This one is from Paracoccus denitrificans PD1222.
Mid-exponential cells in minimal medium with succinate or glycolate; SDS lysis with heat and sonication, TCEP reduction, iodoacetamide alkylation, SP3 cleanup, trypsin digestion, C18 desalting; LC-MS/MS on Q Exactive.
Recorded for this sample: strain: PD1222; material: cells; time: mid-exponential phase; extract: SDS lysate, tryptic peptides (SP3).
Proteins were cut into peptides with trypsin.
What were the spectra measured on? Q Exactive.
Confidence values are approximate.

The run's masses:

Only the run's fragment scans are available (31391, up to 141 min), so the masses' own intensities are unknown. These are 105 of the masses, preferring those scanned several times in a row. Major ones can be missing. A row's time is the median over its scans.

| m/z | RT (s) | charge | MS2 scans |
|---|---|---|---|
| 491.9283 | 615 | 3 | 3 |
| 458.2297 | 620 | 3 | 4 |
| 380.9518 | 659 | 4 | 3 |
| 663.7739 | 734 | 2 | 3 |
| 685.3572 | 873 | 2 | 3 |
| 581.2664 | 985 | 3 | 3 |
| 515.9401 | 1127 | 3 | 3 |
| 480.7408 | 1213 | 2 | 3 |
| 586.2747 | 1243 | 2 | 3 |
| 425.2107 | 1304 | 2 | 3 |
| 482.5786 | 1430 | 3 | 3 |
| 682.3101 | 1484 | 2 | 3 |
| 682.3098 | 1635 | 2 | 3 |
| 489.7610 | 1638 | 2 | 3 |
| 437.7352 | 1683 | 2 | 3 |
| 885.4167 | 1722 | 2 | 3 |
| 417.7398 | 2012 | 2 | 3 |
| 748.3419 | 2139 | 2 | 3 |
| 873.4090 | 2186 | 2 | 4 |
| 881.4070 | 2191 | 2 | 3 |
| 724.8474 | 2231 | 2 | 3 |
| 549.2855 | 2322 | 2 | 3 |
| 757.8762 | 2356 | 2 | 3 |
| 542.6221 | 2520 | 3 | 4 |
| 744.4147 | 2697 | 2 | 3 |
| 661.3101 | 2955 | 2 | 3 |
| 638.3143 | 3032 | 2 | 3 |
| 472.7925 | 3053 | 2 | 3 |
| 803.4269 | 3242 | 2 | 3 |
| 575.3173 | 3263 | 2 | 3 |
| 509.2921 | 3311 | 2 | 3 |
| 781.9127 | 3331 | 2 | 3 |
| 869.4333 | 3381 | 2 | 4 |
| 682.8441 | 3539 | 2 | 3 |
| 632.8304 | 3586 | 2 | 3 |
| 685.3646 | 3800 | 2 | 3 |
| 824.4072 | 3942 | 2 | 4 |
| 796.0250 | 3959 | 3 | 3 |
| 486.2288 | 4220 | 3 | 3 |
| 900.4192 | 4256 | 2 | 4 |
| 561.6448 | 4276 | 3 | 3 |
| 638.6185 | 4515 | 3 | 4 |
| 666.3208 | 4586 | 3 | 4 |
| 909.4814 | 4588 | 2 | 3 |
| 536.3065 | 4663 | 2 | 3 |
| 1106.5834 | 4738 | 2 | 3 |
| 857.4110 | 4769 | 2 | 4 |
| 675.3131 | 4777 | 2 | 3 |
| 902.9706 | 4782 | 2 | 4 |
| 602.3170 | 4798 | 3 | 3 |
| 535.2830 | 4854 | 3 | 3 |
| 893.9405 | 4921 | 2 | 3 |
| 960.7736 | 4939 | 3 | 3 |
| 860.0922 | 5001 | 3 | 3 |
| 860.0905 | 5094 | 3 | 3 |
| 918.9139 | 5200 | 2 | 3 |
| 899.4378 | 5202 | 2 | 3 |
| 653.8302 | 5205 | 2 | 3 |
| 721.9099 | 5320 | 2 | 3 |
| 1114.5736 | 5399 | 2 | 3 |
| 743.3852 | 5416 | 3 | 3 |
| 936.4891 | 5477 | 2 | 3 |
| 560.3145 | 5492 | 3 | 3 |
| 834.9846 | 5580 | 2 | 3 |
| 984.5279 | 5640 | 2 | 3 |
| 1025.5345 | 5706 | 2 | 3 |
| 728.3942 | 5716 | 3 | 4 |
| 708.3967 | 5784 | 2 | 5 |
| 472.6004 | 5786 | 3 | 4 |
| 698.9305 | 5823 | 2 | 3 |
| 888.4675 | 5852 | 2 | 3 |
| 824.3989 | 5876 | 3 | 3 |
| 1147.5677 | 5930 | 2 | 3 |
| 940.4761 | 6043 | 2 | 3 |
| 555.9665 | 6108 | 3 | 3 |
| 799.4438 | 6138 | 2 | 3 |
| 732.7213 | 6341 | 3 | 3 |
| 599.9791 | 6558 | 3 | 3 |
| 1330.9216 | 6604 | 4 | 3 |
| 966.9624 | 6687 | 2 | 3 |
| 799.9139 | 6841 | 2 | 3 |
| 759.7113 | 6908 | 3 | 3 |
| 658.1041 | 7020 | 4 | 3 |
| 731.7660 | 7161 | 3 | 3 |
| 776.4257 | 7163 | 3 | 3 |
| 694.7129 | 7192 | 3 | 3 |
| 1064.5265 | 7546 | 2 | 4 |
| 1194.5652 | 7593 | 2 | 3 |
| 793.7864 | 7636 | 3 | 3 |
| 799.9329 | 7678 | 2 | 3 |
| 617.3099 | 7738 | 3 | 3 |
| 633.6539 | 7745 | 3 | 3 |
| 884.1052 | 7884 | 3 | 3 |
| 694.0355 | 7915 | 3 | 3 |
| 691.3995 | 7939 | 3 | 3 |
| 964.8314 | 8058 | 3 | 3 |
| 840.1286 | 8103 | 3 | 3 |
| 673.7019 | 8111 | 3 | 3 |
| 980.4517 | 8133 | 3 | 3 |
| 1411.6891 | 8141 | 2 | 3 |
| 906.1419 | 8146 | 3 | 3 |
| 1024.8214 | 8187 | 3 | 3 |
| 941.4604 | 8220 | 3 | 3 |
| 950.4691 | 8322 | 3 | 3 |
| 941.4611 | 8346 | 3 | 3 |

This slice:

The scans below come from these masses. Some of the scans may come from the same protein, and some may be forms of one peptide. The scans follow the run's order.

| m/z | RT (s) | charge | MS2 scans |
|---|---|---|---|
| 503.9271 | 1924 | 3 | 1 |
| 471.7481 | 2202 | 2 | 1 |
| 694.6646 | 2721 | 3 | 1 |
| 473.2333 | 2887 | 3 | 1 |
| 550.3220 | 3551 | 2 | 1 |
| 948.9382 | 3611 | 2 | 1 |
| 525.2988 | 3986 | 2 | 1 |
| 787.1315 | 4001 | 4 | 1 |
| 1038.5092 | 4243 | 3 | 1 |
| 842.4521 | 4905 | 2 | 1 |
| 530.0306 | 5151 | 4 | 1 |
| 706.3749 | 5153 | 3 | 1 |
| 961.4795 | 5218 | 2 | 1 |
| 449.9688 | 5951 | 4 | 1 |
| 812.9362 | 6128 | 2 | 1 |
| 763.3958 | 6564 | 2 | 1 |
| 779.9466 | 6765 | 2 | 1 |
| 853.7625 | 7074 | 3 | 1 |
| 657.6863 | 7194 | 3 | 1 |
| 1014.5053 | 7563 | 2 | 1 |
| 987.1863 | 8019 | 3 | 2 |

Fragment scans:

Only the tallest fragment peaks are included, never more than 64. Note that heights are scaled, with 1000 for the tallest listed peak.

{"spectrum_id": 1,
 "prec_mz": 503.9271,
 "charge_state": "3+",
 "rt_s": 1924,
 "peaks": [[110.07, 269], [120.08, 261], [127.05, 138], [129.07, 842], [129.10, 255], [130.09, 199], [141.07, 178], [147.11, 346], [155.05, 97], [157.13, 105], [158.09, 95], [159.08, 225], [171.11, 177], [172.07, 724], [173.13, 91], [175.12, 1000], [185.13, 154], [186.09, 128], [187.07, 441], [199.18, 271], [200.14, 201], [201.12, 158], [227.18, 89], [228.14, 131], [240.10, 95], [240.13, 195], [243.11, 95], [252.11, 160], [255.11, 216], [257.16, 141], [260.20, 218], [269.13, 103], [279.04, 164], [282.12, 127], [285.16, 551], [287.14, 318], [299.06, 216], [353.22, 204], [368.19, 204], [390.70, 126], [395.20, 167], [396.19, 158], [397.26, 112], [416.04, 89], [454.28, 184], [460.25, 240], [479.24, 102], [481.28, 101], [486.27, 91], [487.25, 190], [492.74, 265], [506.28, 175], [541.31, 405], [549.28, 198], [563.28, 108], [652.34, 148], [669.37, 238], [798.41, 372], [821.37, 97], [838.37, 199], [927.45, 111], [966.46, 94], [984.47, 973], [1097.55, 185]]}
ID: GAGNLLGEEQSGHIK (very strong, 99%)
Protein: Transcription-repair-coupling factor (mfd, A1B8N3)
Ion assignments:
110.07	imm. H
129.07	b2
129.10	y1-H2O
130.09	y1-NH3
147.11	y1
158.09	a3
159.08	internal-GE-CO
171.11	internal-LG
172.07	internal-GN
186.09	b3
187.07	internal-GE
199.18	internal-LL-CO
200.14	internal-NL-CO
227.18	internal-LL
228.14	internal-NL
243.11	internal-AGN
260.20	y2
282.12	b4-H2O
285.16	internal-GNL
390.70	y7-H2O 2+
395.20	b5-H2O
396.19	b5-NH3
397.26	y3
454.28	y4
492.74	y9 2+
541.31	y5
549.28	y10 2+
652.34	y6-NH3
669.37	y6
798.41	y7
927.45	y8
966.46	y9-H2O
984.47	y9
1097.55	y10

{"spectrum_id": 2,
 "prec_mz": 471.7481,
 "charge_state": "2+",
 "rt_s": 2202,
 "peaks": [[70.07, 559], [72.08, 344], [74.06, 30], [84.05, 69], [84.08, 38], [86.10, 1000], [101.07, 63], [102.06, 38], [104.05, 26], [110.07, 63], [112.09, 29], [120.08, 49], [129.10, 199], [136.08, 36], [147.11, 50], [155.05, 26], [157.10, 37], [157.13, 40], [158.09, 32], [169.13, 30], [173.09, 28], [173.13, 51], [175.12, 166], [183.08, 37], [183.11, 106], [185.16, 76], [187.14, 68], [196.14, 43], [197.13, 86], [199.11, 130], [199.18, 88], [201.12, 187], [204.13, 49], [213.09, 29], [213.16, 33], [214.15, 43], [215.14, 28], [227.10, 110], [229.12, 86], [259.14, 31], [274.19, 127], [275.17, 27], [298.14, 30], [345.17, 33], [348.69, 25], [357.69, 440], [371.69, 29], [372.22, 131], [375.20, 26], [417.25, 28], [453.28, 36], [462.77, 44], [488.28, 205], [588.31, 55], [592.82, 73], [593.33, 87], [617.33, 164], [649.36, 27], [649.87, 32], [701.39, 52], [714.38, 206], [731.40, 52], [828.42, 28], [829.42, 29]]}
ID: LDPEALER (very strong, 99%)
Protein: Transcriptional regulator, GntR family (Pden_1722, A1B2S5)
Ion assignments:
70.07	imm. P
84.05	imm. E-H2O
86.10	imm. L/I
102.06	imm. E
112.09	imm. R-NH3
158.09	y1-NH3
175.12	y1
199.11	internal-PE-CO
201.12	a2
213.09	internal-DP
227.10	internal-PE
229.12	b2
298.14	internal-PEA
348.69	y6-H2O 2+
357.69	y6 2+
417.25	y3
488.28	y4
617.33	y5
714.38	y6

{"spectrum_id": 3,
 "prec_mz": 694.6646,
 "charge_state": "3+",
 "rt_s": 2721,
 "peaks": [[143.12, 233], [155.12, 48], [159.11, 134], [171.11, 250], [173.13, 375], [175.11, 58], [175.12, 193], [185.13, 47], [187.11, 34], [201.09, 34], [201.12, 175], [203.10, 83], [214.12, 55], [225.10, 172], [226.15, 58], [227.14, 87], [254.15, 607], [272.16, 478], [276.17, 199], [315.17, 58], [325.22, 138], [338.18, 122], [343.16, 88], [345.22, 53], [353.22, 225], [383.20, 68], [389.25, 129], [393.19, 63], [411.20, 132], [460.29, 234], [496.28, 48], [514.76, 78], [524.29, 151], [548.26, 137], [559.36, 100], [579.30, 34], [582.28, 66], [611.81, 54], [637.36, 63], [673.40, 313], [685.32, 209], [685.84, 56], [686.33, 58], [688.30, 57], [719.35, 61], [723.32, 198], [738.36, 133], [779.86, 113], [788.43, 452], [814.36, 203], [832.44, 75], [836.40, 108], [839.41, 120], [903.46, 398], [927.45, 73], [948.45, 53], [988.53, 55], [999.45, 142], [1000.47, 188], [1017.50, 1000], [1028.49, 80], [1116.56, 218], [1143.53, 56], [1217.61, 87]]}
ID: SVSHLIAAC(+57.02)DTLEHNC(+57.02)VR (very strong, 99%)
Protein: Aspartate ammonia-lyase (Pden_0939, A1B0K6)
Ion assignments:
159.11	a2
175.12	y1
187.11	b2
338.18	internal-SHL
343.16	y5 2+
383.20	a4
393.19	b4-H2O
411.20	b4
496.28	a5
524.29	b5
548.26	y4
637.36	b6
685.32	y5
723.32	y12 2+
779.86	y13 2+
814.36	y6
836.40	y14 2+
927.45	y7
948.45	y16 2+
1028.49	y8
1143.53	y9

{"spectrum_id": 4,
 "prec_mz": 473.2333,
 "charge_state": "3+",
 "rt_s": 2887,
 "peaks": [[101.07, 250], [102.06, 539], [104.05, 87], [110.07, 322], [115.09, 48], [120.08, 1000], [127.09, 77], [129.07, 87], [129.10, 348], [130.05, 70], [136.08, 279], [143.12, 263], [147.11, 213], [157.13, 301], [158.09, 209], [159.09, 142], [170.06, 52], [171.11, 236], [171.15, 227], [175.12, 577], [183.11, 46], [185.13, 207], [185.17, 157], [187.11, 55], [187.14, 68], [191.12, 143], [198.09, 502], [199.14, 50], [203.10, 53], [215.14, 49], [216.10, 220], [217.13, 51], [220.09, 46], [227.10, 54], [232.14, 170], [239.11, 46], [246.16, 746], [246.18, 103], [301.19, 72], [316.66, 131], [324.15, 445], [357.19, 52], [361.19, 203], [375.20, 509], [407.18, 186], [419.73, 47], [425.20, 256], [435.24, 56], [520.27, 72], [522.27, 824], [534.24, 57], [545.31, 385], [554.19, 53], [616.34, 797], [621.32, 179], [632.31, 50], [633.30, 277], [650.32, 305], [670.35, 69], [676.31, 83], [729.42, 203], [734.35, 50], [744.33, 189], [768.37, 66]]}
ID: WHTITEQFEAR (very strong, 99%)
Protein: Transcription-repair-coupling factor (mfd, A1B8N3)
Ion assignments:
101.07	imm. Q
102.06	imm. E
110.07	imm. H
120.08	imm. F
158.09	y1-NH3
159.09	imm. W
175.12	y1
187.14	internal-TI-CO
215.14	internal-TI
239.11	internal-HT
246.16	y2
316.66	y5-H2O 2+
324.15	b2
357.19	y3-H2O
375.20	y3
407.18	b3-H2O
425.20	b3
520.27	b4-H2O
522.27	y4
621.32	b5-H2O
632.31	y5-H2O
633.30	y5-NH3
650.32	y5
768.37	b6

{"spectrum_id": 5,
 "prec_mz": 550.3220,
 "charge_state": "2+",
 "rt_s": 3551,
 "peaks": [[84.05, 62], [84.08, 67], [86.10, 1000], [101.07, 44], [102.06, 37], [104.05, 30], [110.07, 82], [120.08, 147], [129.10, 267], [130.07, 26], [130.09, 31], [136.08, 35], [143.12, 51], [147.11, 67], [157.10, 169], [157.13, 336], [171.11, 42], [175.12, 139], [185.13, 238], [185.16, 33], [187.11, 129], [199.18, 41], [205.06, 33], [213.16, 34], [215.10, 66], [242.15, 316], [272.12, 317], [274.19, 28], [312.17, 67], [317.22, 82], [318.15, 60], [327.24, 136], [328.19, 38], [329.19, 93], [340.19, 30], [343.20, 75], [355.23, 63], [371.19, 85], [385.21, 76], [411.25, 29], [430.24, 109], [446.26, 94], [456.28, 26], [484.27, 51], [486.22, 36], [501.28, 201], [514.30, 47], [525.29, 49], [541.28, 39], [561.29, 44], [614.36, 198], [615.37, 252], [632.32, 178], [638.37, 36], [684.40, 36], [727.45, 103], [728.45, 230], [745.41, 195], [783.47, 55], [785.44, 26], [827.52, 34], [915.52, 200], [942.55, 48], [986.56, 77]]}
ID: LAGLIADEGIK (very strong, 99%)
Protein: Transcription-repair-coupling factor (mfd, A1B8N3)
Ion assignments:
84.05	imm. E-H2O
84.08	imm. K-NH3
86.10	imm. L/I
102.06	imm. E
129.10	y1-H2O
130.09	y1-NH3
143.12	internal-GL-CO
147.11	y1
157.13	a2
171.11	internal-GL
185.13	b2
242.15	b3
317.22	y3
327.24	a4
355.23	b4
446.26	y4
561.29	y5
632.32	y6
745.41	y7
915.52	y9
986.56	y10

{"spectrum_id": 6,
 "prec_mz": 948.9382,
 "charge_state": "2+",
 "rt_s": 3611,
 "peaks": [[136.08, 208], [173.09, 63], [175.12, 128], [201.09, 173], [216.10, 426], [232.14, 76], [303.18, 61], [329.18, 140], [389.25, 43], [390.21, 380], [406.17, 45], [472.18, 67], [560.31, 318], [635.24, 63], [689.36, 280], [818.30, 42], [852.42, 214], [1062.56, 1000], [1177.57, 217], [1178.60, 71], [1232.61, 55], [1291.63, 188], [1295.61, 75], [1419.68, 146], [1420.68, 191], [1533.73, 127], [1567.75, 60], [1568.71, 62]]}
ID: AEYGGGANDPLYEGISAGR (very strong, 99%)
Protein: Transcription-repair-coupling factor (mfd, A1B8N3)
Ion assignments:
136.08	imm. Y
173.09	a2
175.12	y1
201.09	b2
216.10	internal-SAG
232.14	y2
303.18	y3
329.18	internal-GISA
390.21	y4
560.31	y6
689.36	y7
818.30	b9-NH3
852.42	y8
1062.56	y10
1177.57	y11
1291.63	y12
1419.68	y14
1420.68	y14 M+1
1533.73	y16

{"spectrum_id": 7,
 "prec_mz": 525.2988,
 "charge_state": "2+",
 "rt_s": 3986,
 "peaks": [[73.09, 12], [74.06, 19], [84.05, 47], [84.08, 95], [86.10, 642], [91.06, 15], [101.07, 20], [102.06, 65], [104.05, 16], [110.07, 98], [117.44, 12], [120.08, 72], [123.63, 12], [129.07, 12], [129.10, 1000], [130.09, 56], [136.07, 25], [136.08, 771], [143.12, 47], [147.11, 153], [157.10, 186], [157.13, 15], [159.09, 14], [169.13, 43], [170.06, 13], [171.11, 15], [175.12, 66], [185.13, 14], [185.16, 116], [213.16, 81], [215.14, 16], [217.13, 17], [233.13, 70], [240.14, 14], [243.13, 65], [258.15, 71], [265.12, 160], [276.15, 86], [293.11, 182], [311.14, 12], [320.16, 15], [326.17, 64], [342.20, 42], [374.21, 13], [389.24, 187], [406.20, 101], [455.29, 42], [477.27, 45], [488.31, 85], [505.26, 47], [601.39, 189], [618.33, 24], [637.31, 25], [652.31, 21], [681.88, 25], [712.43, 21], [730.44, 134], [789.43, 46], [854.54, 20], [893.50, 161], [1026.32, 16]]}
ID: GVYELVLEK (very strong, 99%)
Protein: Aspartate ammonia-lyase (Pden_0939, A1B0K6)
Ion assignments:
84.05	imm. E-H2O
84.08	imm. K-NH3
86.10	imm. L/I
102.06	imm. E
129.10	a2
130.09	y1-NH3
136.08	imm. Y
147.11	y1
157.10	b2
185.16	internal-LV-CO
213.16	internal-LV
215.14	internal-EL-CO
243.13	internal-EL
258.15	y2-H2O
265.12	internal-YE-CO
276.15	y2
293.11	internal-YE
320.16	b3
342.20	internal-ELV
389.24	y3
406.20	internal-YEL
455.29	internal-ELVL
488.31	y4
505.26	internal-VYEL
601.39	y5
712.43	y6-H2O
730.44	y6
893.50	y7

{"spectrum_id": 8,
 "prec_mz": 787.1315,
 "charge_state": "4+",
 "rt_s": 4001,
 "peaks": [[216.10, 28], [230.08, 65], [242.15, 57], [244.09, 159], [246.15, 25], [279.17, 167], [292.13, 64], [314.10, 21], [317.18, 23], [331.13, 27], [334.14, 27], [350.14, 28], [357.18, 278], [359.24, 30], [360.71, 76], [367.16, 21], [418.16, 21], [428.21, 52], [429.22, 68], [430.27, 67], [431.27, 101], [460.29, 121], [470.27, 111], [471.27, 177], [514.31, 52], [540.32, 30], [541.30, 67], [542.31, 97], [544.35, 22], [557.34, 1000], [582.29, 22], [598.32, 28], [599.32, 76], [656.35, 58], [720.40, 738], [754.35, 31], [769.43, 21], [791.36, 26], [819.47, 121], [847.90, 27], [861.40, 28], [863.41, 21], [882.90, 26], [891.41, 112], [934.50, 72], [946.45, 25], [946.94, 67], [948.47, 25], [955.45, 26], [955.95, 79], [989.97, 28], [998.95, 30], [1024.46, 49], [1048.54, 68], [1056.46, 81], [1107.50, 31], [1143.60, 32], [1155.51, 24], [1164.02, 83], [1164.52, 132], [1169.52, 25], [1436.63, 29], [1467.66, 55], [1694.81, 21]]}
ID: GEYQYLHPNEHVNLSQSTNDVYPTALR (very strong, 99%)
Protein: Aspartate ammonia-lyase (Pden_0939, A1B0K6)
Ion assignments:
216.10	internal-SQ
230.08	internal-ND
244.09	internal-NE
279.17	y5 2+
292.13	internal-YQ
331.13	internal-TND
350.14	b3
359.24	y3
360.71	y6 2+
418.16	internal-STND
460.29	y4
540.32	y5-NH3
557.34	y5
720.40	y6
754.35	b6
791.36	b13 2+
819.47	y7
847.90	b14 2+
863.41	a7
882.90	b15-NH3 2+
891.41	b7
934.50	y8
946.45	b16-H2O 2+
946.94	b16-NH3 2+
955.45	b16 2+
989.97	b17-H2O 2+
998.95	b17 2+
1048.54	y9
1155.51	b20-NH3 2+
1164.02	b20 2+
1164.52	b20 2+ M+1
1467.66	b12
1694.81	b14

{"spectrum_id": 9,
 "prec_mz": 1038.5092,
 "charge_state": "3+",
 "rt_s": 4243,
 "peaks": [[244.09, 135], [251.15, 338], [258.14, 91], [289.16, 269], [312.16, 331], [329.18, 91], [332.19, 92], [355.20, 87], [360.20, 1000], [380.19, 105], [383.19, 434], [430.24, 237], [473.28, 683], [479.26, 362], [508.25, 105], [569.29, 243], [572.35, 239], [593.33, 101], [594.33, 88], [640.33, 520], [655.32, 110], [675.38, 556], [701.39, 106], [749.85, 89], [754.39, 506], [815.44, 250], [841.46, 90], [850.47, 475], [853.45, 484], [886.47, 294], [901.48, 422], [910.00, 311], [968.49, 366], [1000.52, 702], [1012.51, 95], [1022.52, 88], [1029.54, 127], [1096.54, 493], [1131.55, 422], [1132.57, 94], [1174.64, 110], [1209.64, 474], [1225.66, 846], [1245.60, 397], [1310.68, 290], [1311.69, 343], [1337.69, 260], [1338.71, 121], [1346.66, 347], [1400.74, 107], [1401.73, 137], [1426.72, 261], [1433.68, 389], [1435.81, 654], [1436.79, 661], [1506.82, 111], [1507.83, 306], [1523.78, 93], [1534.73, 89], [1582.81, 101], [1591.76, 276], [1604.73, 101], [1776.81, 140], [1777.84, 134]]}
ID: LHEQFVVDQIQGGAGTSTNMNANEVIANR (very strong, 99%)
Protein: Aspartate ammonia-lyase (Pden_0939, A1B0K6)
Ion assignments:
244.09	internal-DQ
251.15	b2
289.16	y2
360.20	y3
380.19	b3
473.28	y4
508.25	b4
572.35	y5
655.32	b5
701.39	y6
754.39	b6
815.44	y7
853.45	b7
886.47	y8
968.49	b8
1000.52	y9
1096.54	b9
1131.55	y10
1209.64	b10
1245.60	y11
1337.69	b11
1346.66	y12
1433.68	y13
1534.73	y14
1591.76	y15
1776.81	y18

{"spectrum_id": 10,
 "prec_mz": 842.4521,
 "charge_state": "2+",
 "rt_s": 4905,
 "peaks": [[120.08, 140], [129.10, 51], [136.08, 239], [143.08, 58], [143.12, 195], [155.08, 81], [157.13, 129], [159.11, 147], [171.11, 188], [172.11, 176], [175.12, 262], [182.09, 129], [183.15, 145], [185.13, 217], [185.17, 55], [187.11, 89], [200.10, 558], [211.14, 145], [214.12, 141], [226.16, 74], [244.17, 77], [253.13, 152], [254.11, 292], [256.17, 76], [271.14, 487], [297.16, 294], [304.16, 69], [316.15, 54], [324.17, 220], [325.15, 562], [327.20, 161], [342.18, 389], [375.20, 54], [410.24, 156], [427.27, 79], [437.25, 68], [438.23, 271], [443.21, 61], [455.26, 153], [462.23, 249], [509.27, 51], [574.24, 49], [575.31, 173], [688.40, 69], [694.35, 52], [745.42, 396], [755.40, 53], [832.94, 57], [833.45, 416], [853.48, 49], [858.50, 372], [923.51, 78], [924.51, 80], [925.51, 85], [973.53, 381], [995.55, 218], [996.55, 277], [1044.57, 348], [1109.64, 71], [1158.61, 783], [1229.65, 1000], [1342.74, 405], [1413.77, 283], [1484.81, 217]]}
ID: QAAALANADLGLLSAER (very strong, 99%)
Protein: Aspartate ammonia-lyase (Pden_0939, A1B0K6)
Ion assignments:
143.08	internal-AA
143.12	internal-LG-CO
157.13	internal-AL-CO
171.11	internal-LG
172.11	a2
175.12	y1
182.09	b2-H2O
185.13	internal-AL
200.10	b2
214.12	internal-AAA
253.13	b3-H2O
254.11	b3-NH3
256.17	internal-AAL
271.14	b3
304.16	y2
324.17	b4-H2O
325.15	b4-NH3
327.20	internal-AAAL
342.18	b4
375.20	y3
427.27	a5
437.25	b5-H2O
438.23	b5-NH3
455.26	b5
462.23	y4
509.27	b6-NH3
575.31	y5
688.40	y6
694.35	b8-NH3
745.42	y7
833.45	prec-H2O 2+
858.50	y8
973.53	y9
1044.57	y10
1158.61	y11
1229.65	y12
1342.74	y13
1413.77	y14
1484.81	y15

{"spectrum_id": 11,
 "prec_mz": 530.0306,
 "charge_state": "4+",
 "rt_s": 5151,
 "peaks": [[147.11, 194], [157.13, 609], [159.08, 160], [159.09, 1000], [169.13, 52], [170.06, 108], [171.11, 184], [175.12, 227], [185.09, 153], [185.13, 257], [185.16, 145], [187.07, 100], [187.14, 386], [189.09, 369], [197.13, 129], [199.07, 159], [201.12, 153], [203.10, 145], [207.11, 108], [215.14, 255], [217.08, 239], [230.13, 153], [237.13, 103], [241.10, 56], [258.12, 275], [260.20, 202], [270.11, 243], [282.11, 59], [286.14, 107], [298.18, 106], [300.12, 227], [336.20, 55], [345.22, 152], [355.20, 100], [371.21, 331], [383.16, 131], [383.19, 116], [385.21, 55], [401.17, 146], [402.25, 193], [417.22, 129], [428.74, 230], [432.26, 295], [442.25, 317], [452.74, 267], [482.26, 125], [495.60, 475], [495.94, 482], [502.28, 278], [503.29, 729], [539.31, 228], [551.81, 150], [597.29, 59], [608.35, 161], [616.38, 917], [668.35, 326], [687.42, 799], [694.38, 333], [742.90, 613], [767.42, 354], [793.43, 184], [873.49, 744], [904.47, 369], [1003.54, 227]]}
ID: DTTTLTPGDLVVHVEHGIGR (very strong, 99%)
Protein: Transcription-repair-coupling factor (mfd, A1B8N3)
Ion assignments:
175.12	y1
189.09	a2
199.07	b2-H2O
217.08	b2
270.11	internal-PGD
286.14	internal-GDL
300.12	b3-H2O
336.20	internal-VVH
345.22	y3
383.19	internal-PGDL
385.21	internal-GDLV
401.17	b4-H2O
402.25	y4
452.74	y8 2+
482.26	internal-PGDLV
495.60	y14 3+
495.94	y14 3+ M+1
502.28	y9 2+
539.31	y5
551.81	y10 2+
608.35	y11 2+
668.35	y6
694.38	y13 2+
742.90	y14 2+
767.42	y7
793.43	y15 2+
904.47	y8
1003.54	y9
Another precursor seems to contribute: AIWALASGLR (2+), giving b2 185.13, b3 371.21, y4 432.26, b4 442.25, y5 503.29, y6 616.38, y7 687.42, y8 873.49

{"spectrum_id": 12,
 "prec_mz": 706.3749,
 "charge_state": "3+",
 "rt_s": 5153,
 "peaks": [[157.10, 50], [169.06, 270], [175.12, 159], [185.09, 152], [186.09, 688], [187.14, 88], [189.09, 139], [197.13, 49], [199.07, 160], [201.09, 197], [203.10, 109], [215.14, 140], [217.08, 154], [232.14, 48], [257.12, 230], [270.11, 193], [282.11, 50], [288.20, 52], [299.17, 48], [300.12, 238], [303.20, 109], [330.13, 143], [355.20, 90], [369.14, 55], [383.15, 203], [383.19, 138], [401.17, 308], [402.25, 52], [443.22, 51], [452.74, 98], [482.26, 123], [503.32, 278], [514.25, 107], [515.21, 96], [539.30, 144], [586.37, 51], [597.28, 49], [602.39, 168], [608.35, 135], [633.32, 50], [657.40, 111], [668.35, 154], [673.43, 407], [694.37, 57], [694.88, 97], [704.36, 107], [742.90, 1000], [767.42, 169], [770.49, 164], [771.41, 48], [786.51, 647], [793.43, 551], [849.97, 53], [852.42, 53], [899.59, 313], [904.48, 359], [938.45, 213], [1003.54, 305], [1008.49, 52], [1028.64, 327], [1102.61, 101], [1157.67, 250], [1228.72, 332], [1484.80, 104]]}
The same neutral mass as scan 11, in a different charge state and at about the same time. Recurring here: scan 11's y7, y8, y8 2+, y9, y11 2+, y13 2+, y14 2+ and y15 2+.
ID: DTTTLTPGDLVVHVEHGIGR (strong, 90%)
Protein: Transcription-repair-coupling factor (mfd, A1B8N3)
Ion assignments:
175.12	y1
189.09	a2
199.07	b2-H2O
217.08	b2
232.14	y2
270.11	internal-PGD
300.12	b3-H2O
383.19	internal-PGDL
401.17	b4-H2O
402.25	y4
452.74	y8 2+
482.26	internal-PGDLV
514.25	b5-H2O
539.30	y5
608.35	y11 2+
633.32	b6
668.35	y6
694.37	y13 2+
694.88	y13 2+ M+1
742.90	y14 2+
767.42	y7
793.43	y15 2+
849.97	y16 2+
904.48	y8
1003.54	y9
1102.61	y10
1484.80	y14

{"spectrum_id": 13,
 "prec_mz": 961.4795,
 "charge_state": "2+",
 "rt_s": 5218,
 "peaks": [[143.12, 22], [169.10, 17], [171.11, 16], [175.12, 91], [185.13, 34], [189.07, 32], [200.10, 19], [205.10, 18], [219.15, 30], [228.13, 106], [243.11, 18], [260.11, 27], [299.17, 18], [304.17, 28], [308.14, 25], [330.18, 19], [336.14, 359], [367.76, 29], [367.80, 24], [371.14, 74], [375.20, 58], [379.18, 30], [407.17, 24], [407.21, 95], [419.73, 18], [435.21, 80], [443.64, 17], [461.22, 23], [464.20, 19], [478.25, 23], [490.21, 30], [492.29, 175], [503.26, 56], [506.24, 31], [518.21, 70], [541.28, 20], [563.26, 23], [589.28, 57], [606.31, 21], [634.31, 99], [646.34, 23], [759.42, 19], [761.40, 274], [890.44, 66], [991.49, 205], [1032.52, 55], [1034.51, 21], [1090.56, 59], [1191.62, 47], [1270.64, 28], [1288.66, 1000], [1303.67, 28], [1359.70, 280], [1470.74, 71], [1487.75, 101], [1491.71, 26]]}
ID: MGFVQAPTVTEPGDFAVR (very strong, 99%)
Protein: Transcription-repair-coupling factor (mfd, A1B8N3)
Ion assignments:
143.12	internal-AV-CO
169.10	internal-AP
171.11	internal-AV
175.12	y1
189.07	b2
200.10	internal-QA
205.10	internal-GF
228.13	internal-VQ
299.17	internal-VQA
304.17	internal-GFV
308.14	a3
336.14	b3
375.20	internal-FVQ
407.21	a4
435.21	b4
492.29	y4
563.26	b5
606.31	a6
634.31	b6
646.34	y6-H2O
761.40	y7
890.44	y8
991.49	y9
1032.52	b10
1090.56	y10
1270.64	y12-H2O
1288.66	y12
1359.70	y13
1470.74	y14-NH3
1487.75	y14

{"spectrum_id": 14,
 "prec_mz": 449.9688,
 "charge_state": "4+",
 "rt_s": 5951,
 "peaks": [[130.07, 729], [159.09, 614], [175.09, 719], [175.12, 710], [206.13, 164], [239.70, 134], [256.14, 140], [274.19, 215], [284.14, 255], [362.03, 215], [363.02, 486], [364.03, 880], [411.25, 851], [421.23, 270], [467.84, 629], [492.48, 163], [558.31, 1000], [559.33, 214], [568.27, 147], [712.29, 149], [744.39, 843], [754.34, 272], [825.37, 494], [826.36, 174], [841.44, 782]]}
ID: MAGMEHWLPWFHVR (strong, 90%)
Protein: Transcription-repair-coupling factor (mfd, A1B8N3)
Ion assignments:
159.09	imm. W
175.09	a2
175.12	y1
206.13	y3 2+
256.14	internal-PW-CO
274.19	y2
284.14	internal-PW
411.25	y3
421.23	y6 2+
558.31	y4
568.27	internal-PWFH
744.39	y5
841.44	y6

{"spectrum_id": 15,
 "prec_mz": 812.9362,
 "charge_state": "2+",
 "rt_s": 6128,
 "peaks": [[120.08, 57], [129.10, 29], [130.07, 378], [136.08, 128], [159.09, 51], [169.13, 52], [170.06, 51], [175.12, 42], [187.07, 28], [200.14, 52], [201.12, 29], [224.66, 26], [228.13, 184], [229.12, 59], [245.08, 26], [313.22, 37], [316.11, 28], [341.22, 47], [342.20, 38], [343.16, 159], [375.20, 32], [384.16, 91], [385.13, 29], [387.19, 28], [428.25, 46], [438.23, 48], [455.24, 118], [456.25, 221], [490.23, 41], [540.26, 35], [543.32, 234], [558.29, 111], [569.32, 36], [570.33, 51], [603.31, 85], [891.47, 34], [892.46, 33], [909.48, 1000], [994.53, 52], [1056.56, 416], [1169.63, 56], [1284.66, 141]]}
ID: GGIIDIFPPGDTGPIR (strong, 90%)
Protein: Transcription-repair-coupling factor (mfd, A1B8N3)
Ion assignments:
120.08	imm. F
175.12	y1
200.14	a3
201.12	internal-ID-CO
228.13	b3
229.12	internal-ID
313.22	a4
341.22	b4
342.20	internal-IID
428.25	a5
438.23	b5-H2O
455.24	y9 2+
456.25	b5
543.32	y5
569.32	b6
891.47	y9-H2O
892.46	y9-NH3
909.48	y9
1056.56	y10
1169.63	y11
1284.66	y12

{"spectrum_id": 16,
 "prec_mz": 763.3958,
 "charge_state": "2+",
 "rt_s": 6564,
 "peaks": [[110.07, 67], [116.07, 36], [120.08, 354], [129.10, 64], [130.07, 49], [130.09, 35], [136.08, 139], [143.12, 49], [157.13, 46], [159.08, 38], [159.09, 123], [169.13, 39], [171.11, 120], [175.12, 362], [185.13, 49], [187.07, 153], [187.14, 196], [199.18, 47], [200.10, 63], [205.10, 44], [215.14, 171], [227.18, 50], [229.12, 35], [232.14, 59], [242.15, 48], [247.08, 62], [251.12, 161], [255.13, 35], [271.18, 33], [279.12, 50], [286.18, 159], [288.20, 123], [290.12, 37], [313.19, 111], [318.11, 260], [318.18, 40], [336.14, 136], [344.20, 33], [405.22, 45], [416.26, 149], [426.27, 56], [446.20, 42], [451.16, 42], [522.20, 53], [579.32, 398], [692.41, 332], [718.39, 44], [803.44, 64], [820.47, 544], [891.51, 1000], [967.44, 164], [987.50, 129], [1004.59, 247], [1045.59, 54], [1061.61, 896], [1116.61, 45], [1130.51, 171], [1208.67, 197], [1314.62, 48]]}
ID: ADMFGLAQLYQIR (very strong, 99%)
Protein: Transcription-repair-coupling factor (mfd, A1B8N3)
Ion assignments:
120.08	imm. F
136.08	imm. Y
143.12	internal-GL-CO
157.13	internal-LA-CO
159.08	a2
171.11	internal-GL
175.12	y1
185.13	internal-LA
187.07	b2
200.10	internal-AQ
205.10	internal-FG
242.15	internal-QL
247.08	internal-DM
251.12	internal-MF-CO
271.18	y2-NH3
279.12	internal-MF
288.20	y2
290.12	a3
313.19	internal-LAQ
318.11	b3
318.18	internal-FGL
336.14	internal-MFG
405.22	internal-QLY
416.26	y3
426.27	internal-LAQL
451.16	internal-DMFG
522.20	b5
579.32	y4
692.41	y5
803.44	y6-NH3
820.47	y6
891.51	y7
1004.59	y8
1061.61	y9
1208.67	y10

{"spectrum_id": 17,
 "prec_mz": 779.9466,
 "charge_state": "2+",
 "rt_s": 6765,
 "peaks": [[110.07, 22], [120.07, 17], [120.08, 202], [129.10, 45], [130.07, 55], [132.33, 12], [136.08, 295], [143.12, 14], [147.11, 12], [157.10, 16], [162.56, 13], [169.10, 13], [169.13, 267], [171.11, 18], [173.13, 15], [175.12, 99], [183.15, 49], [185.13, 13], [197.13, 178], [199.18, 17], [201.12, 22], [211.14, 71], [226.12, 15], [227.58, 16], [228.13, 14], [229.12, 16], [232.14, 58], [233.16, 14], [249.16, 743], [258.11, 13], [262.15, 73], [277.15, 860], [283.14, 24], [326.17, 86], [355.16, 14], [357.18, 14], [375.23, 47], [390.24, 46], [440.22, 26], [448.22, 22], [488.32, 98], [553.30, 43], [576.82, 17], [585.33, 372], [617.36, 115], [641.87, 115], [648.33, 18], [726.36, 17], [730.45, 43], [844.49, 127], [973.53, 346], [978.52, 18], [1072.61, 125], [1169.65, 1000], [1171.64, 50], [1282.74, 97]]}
ID: LYLPVENIELLSR (very strong, 99%)
Protein: Transcription-repair-coupling factor (mfd, A1B8N3)
Ion assignments:
136.08	imm. Y
169.13	internal-PV-CO
173.13	internal-LS-CO
175.12	y1
183.15	internal-LP-CO
197.13	internal-PV
201.12	internal-LS
211.14	internal-LP
228.13	internal-NI
229.12	internal-VE
249.16	a2
262.15	y2
277.15	b2
326.17	internal-PVE
357.18	internal-ENI
375.23	y3
390.24	b3
440.22	internal-PVEN
488.32	y4
553.30	internal-PVENI
576.82	y10-NH3 2+
585.33	y10 2+
617.36	y5
641.87	y11 2+
730.45	y6
844.49	y7
973.53	y8
1072.61	y9
1169.65	y10
1282.74	y11

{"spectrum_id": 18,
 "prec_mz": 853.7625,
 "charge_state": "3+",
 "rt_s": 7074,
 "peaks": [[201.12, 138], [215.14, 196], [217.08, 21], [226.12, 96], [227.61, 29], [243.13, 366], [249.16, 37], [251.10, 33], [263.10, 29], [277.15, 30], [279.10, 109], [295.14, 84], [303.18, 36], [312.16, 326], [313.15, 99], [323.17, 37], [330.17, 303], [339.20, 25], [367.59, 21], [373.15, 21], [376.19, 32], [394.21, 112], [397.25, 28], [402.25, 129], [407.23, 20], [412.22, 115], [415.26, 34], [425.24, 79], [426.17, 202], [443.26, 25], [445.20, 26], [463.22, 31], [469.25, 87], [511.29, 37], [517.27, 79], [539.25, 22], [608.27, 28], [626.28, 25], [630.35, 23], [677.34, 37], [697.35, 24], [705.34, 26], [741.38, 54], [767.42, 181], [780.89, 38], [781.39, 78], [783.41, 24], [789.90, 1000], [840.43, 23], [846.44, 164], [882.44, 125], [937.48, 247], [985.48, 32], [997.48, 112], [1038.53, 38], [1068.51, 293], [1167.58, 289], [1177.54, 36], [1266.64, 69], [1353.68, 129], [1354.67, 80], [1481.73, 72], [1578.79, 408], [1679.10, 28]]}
ID: LESLFDYLPGASVVADDHLDQVR (very strong, 99%)
Protein: Transcription-repair-coupling factor (mfd, A1B8N3)
Ion assignments:
201.12	internal-SL
215.14	a2
217.08	internal-ES
226.12	internal-PGA
243.13	b2
249.16	internal-YL-CO
251.10	internal-DY-CO
263.10	internal-FD
277.15	internal-YL
279.10	internal-DY
312.16	b3-H2O
313.15	internal-PGAS
330.17	b3
339.20	internal-LPGA
376.19	internal-LFD
402.25	y3
412.22	internal-PGASV
415.26	a4
425.24	b4-H2O
426.17	internal-FDY
443.26	b4
463.22	internal-SLFD
511.29	internal-PGASVV
517.27	y4
539.25	internal-LFDY
630.35	y5
677.34	y12 2+
705.34	b6
741.38	y14 2+
767.42	y6
780.89	y15-H2O 2+
781.39	y15-NH3 2+
789.90	y15 2+
846.44	y16 2+
882.44	y7
985.48	y18 2+
997.48	y8
1068.51	y9
1167.58	y10
1266.64	y11
1353.68	y12
1481.73	y14
1578.79	y15

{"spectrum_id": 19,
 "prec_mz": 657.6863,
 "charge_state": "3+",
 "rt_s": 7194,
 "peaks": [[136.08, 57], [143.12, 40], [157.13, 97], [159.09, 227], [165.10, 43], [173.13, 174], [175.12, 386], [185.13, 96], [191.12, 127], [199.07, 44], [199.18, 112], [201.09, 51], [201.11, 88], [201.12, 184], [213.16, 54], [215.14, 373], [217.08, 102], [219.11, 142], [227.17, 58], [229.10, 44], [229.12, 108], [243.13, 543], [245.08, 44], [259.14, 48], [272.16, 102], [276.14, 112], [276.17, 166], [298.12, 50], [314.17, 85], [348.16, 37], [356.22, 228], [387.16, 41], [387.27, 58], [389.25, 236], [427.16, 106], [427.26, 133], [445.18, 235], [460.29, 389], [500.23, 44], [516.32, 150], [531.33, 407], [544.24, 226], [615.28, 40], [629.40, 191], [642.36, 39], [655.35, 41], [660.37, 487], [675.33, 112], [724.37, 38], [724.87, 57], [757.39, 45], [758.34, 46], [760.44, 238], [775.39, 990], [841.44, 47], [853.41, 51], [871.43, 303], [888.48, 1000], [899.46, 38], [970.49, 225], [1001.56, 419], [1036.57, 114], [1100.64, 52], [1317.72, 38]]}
ID: IELAPMSEVILDEAAITR (very strong, 99%)
Protein: Transcription-repair-coupling factor (mfd, A1B8N3)
Ion assignments:
157.13	internal-LA-CO
175.12	y1
185.13	internal-LA
199.07	internal-SE-H2O
199.18	internal-IL-CO
201.09	internal-EA
201.11	internal-PM-CO
201.12	internal-EV-CO
213.16	internal-VI
215.14	a2
217.08	internal-SE
227.17	internal-IL
229.10	internal-PM
229.12	internal-EV
243.13	b2
245.08	internal-DE
259.14	y2-NH3
276.17	y2
314.17	internal-ELA
356.22	b3
389.25	y3
427.26	b4
445.18	internal-PMSE
460.29	y4
531.33	y5
544.24	internal-PMSEV
642.36	y6-H2O
655.35	b6
660.37	y6
724.37	y13 2+
724.87	y13 2+ M+1
757.39	y7-H2O
775.39	y7
853.41	b8-H2O
871.43	b8
888.48	y8
970.49	b9
1001.56	y9
1100.64	y10
Another precursor seems to contribute: FAESQGWQFQMLELVR (3+), giving b2 219.11, b3 348.16, y3 387.27, y4 516.32, y6 760.44

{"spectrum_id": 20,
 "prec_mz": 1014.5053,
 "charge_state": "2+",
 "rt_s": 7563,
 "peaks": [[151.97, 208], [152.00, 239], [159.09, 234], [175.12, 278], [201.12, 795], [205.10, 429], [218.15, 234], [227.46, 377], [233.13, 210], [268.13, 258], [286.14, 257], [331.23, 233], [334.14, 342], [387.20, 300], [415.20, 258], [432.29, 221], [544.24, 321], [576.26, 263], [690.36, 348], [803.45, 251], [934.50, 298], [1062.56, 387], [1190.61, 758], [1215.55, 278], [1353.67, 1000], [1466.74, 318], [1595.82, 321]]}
ID: EVGFELYQQMLEETIAK (very strong, 99%)
Protein: Transcription-repair-coupling factor (mfd, A1B8N3)
Ion assignments:
201.12	a2
205.10	internal-GF
218.15	y2
268.13	b3-H2O
286.14	b3
331.23	y3
334.14	internal-GFE
415.20	b4-H2O
432.29	y4
544.24	b5-H2O
690.36	y6
803.45	y7
934.50	y8
1062.56	y9
1190.61	y10
1353.67	y11
1466.74	y12
1595.82	y13

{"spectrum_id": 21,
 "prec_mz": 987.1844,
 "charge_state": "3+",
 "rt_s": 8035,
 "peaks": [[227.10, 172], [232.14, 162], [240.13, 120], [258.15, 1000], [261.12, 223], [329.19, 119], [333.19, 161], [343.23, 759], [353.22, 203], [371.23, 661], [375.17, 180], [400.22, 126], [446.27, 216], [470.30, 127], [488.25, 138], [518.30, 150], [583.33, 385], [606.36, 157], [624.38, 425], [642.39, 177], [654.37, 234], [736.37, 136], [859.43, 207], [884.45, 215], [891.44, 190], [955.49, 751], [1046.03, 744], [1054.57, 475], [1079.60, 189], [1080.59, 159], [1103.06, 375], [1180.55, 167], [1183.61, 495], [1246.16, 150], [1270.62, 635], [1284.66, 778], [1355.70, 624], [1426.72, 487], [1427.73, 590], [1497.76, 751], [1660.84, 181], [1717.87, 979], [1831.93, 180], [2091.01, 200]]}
ID: SIGIVTALNPYIGYAAATEVATEAHLTGR (strong, 90%)
Protein: Aspartate ammonia-lyase (Pden_0939, A1B0K6)
Ion assignments:
232.14	y2
240.13	b3-H2O
258.15	b3
261.12	internal-PY
333.19	y3
343.23	a4
353.22	b4-H2O
371.23	b4
375.17	internal-NPY
400.22	internal-TALN
446.27	y4
470.30	b5
583.33	y5
624.38	b7-H2O
642.39	b7
654.37	y6
859.43	y17 2+
884.45	y8
955.49	y9
1046.03	y20 2+
1054.57	y10
1103.06	y21 2+
1183.61	y11
1284.66	y12
1355.70	y13
1426.72	y14
1427.73	y28-H2O 2+
1497.76	y15
1660.84	y16
1717.87	y17

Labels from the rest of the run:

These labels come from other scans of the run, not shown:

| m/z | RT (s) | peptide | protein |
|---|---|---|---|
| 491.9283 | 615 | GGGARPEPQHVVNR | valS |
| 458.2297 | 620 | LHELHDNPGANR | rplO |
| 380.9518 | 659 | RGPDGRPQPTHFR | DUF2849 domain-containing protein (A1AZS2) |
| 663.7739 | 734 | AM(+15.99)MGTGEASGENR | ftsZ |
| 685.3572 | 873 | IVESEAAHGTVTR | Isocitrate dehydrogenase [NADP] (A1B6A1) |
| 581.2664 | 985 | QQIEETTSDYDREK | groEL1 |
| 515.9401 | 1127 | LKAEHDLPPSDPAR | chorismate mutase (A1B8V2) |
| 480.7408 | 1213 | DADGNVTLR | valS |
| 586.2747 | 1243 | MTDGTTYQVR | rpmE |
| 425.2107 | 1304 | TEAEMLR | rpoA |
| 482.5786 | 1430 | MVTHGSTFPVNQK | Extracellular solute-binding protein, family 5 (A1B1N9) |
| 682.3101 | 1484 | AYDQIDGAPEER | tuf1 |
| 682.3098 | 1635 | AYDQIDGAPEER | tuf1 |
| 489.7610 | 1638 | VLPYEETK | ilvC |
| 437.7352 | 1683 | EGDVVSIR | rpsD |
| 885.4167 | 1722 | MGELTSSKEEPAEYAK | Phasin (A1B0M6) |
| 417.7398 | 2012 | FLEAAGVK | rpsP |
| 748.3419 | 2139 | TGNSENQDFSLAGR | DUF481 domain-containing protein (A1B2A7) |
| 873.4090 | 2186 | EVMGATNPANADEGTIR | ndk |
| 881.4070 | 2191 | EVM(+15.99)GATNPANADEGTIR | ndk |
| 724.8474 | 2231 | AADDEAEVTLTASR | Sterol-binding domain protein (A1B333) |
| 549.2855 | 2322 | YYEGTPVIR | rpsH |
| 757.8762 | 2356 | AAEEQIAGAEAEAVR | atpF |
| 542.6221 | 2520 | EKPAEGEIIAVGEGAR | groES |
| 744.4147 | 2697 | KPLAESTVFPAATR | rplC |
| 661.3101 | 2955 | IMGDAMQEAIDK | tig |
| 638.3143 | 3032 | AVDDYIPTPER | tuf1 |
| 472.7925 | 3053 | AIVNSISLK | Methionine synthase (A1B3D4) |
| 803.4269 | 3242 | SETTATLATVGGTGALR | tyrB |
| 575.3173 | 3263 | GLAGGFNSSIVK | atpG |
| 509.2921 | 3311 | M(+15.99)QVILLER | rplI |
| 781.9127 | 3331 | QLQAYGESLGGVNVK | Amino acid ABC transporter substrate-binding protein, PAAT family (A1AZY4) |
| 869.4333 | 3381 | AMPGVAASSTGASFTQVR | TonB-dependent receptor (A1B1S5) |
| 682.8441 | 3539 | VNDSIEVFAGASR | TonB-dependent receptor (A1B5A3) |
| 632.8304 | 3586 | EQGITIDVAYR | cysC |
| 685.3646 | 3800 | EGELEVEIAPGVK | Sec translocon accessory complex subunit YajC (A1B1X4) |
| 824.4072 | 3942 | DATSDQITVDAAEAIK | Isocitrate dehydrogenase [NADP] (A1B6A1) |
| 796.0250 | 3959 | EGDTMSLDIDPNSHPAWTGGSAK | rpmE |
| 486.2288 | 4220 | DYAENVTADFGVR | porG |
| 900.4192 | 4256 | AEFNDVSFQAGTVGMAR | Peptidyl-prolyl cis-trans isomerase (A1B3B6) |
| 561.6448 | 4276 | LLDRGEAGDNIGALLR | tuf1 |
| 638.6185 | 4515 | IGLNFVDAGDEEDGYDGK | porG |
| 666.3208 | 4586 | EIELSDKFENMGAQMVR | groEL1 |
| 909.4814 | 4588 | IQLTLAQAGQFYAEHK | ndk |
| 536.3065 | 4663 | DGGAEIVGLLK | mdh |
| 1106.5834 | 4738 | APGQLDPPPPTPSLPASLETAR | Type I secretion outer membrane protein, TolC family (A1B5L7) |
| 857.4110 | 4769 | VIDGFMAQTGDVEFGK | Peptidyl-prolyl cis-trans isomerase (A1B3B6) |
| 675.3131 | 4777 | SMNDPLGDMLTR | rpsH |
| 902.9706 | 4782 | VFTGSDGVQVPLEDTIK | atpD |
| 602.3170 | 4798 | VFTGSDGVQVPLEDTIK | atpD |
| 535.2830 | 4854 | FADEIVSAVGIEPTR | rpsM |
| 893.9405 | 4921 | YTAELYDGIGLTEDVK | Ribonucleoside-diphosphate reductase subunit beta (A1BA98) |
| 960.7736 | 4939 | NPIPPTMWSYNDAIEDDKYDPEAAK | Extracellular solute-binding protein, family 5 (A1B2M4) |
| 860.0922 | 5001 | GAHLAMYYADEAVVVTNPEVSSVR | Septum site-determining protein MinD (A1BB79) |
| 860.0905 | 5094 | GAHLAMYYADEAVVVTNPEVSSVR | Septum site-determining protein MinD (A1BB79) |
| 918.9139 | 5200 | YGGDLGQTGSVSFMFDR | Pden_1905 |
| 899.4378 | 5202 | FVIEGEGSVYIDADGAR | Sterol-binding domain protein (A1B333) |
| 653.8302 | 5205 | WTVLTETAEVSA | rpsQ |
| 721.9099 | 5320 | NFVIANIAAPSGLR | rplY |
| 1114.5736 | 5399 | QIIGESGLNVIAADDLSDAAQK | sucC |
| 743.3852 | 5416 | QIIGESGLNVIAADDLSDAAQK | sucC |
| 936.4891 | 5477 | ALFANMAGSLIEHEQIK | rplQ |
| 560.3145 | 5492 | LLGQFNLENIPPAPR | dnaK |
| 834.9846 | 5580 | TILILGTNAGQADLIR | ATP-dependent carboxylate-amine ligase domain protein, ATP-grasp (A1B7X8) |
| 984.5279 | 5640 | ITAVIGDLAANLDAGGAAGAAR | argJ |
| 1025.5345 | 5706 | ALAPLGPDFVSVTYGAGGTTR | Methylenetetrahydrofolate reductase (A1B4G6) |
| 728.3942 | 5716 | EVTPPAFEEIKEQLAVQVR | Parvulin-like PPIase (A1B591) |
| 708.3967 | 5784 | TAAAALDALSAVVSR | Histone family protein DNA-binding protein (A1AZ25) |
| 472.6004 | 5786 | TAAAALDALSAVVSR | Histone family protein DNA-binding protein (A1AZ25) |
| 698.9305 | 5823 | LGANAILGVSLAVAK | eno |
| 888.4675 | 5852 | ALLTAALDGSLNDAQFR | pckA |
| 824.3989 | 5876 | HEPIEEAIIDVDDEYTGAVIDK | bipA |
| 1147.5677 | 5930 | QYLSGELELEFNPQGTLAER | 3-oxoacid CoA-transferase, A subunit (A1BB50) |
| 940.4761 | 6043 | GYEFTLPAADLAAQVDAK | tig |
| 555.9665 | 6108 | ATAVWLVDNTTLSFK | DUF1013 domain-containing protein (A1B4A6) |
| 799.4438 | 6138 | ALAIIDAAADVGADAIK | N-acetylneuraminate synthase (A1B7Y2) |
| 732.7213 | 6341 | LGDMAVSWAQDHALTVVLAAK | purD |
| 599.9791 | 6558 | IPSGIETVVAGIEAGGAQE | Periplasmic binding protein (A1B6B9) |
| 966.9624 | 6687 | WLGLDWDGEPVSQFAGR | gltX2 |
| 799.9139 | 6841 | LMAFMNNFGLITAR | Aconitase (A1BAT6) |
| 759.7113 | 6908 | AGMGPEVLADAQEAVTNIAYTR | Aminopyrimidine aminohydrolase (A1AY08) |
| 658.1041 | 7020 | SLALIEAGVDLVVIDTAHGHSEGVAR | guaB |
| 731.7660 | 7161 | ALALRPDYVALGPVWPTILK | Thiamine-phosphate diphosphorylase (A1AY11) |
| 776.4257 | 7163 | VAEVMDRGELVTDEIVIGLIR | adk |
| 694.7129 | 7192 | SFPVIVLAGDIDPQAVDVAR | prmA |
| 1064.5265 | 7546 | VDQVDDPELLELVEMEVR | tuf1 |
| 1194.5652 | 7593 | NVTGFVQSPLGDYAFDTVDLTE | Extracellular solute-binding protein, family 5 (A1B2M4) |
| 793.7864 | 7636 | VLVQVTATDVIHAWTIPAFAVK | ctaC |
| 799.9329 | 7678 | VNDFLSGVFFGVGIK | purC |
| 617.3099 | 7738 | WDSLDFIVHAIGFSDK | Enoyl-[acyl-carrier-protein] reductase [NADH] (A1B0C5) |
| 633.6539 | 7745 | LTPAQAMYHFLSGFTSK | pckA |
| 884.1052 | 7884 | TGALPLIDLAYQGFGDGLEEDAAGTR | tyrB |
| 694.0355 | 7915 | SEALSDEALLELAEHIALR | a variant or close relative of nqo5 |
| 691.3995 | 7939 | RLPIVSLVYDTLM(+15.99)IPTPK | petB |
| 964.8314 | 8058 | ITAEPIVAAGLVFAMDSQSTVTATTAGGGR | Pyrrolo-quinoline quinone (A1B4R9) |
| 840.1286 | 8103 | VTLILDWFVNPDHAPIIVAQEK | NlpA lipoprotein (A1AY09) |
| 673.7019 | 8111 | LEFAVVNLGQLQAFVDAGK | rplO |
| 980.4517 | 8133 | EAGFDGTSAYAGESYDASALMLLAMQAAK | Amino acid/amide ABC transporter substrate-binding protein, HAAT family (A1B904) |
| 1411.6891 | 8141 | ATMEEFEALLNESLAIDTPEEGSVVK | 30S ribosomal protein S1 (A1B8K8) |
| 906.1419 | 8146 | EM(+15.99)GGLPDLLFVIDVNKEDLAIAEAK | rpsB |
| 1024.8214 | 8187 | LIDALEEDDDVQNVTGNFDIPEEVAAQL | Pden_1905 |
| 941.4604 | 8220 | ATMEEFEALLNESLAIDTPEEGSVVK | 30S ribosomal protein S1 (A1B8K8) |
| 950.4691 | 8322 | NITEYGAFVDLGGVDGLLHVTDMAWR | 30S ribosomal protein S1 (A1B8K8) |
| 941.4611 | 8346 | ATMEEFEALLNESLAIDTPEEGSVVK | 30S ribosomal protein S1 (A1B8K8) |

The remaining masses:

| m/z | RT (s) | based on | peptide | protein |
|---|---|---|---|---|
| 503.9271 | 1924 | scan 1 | GAGNLLGEEQSGHIK | mfd |
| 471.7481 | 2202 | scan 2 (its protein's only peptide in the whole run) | LDPEALER | Transcriptional regulator, GntR family (A1B2S5) (rests on one peptide) |
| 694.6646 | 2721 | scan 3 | SVSHLIAAC(+57.02)DTLEHNC(+57.02)VR | Aspartate ammonia-lyase (A1B0K6) |
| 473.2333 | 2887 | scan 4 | WHTITEQFEAR | mfd |
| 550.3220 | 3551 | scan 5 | LAGLIADEGIK | mfd |
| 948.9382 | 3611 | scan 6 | AEYGGGANDPLYEGISAGR | mfd |
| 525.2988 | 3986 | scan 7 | GVYELVLEK | Aspartate ammonia-lyase (A1B0K6) |
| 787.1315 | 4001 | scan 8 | GEYQYLHPNEHVNLSQSTNDVYPTALR | Aspartate ammonia-lyase (A1B0K6) |
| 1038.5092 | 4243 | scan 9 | LHEQFVVDQIQGGAGTSTNMNANEVIANR | Aspartate ammonia-lyase (A1B0K6) |
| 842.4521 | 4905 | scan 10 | QAAALANADLGLLSAER | Aspartate ammonia-lyase (A1B0K6) |
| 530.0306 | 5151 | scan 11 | DTTTLTPGDLVVHVEHGIGR | mfd |
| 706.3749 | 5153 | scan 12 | DTTTLTPGDLVVHVEHGIGR | mfd |
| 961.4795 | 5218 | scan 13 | MGFVQAPTVTEPGDFAVR | mfd |
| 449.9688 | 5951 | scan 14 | MAGMEHWLPWFHVR | mfd |
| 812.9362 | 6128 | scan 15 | GGIIDIFPPGDTGPIR | mfd |
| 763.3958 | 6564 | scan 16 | ADMFGLAQLYQIR | mfd |
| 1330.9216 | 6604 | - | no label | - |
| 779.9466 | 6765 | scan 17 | LYLPVENIELLSR | mfd |
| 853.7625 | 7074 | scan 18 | LESLFDYLPGASVVADDHLDQVR | mfd |
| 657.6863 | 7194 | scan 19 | IELAPMSEVILDEAAITR | mfd |
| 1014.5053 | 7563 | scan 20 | EVGFELYQQMLEETIAK | mfd |
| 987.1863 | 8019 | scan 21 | SIGIVTALNPYIGYAAATEVATEAHLTGR | Aspartate ammonia-lyase (A1B0K6) |

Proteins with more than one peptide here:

- Scans 1, 4, 5, 6, 11, 12, 13, 14, 15, 16, 17, 18, 19 and 20: 13 peptides of Transcription-repair-coupling factor (mfd, A1B8N3). These scans cover residues 142-175, 203-220, 227-245, 247-283, 287-297, 401-411, 479-498, 525-537, 891-903 and 957-988 of its 1154 residues.
- Scans 3, 7, 8, 9, 10 and 21: 6 peptides of Aspartate ammonia-lyase (Pden_0939, A1B0K6). These scans cover residues 55-71, 87-115, 125-151, 373-390 and 406-443 of its 468 residues.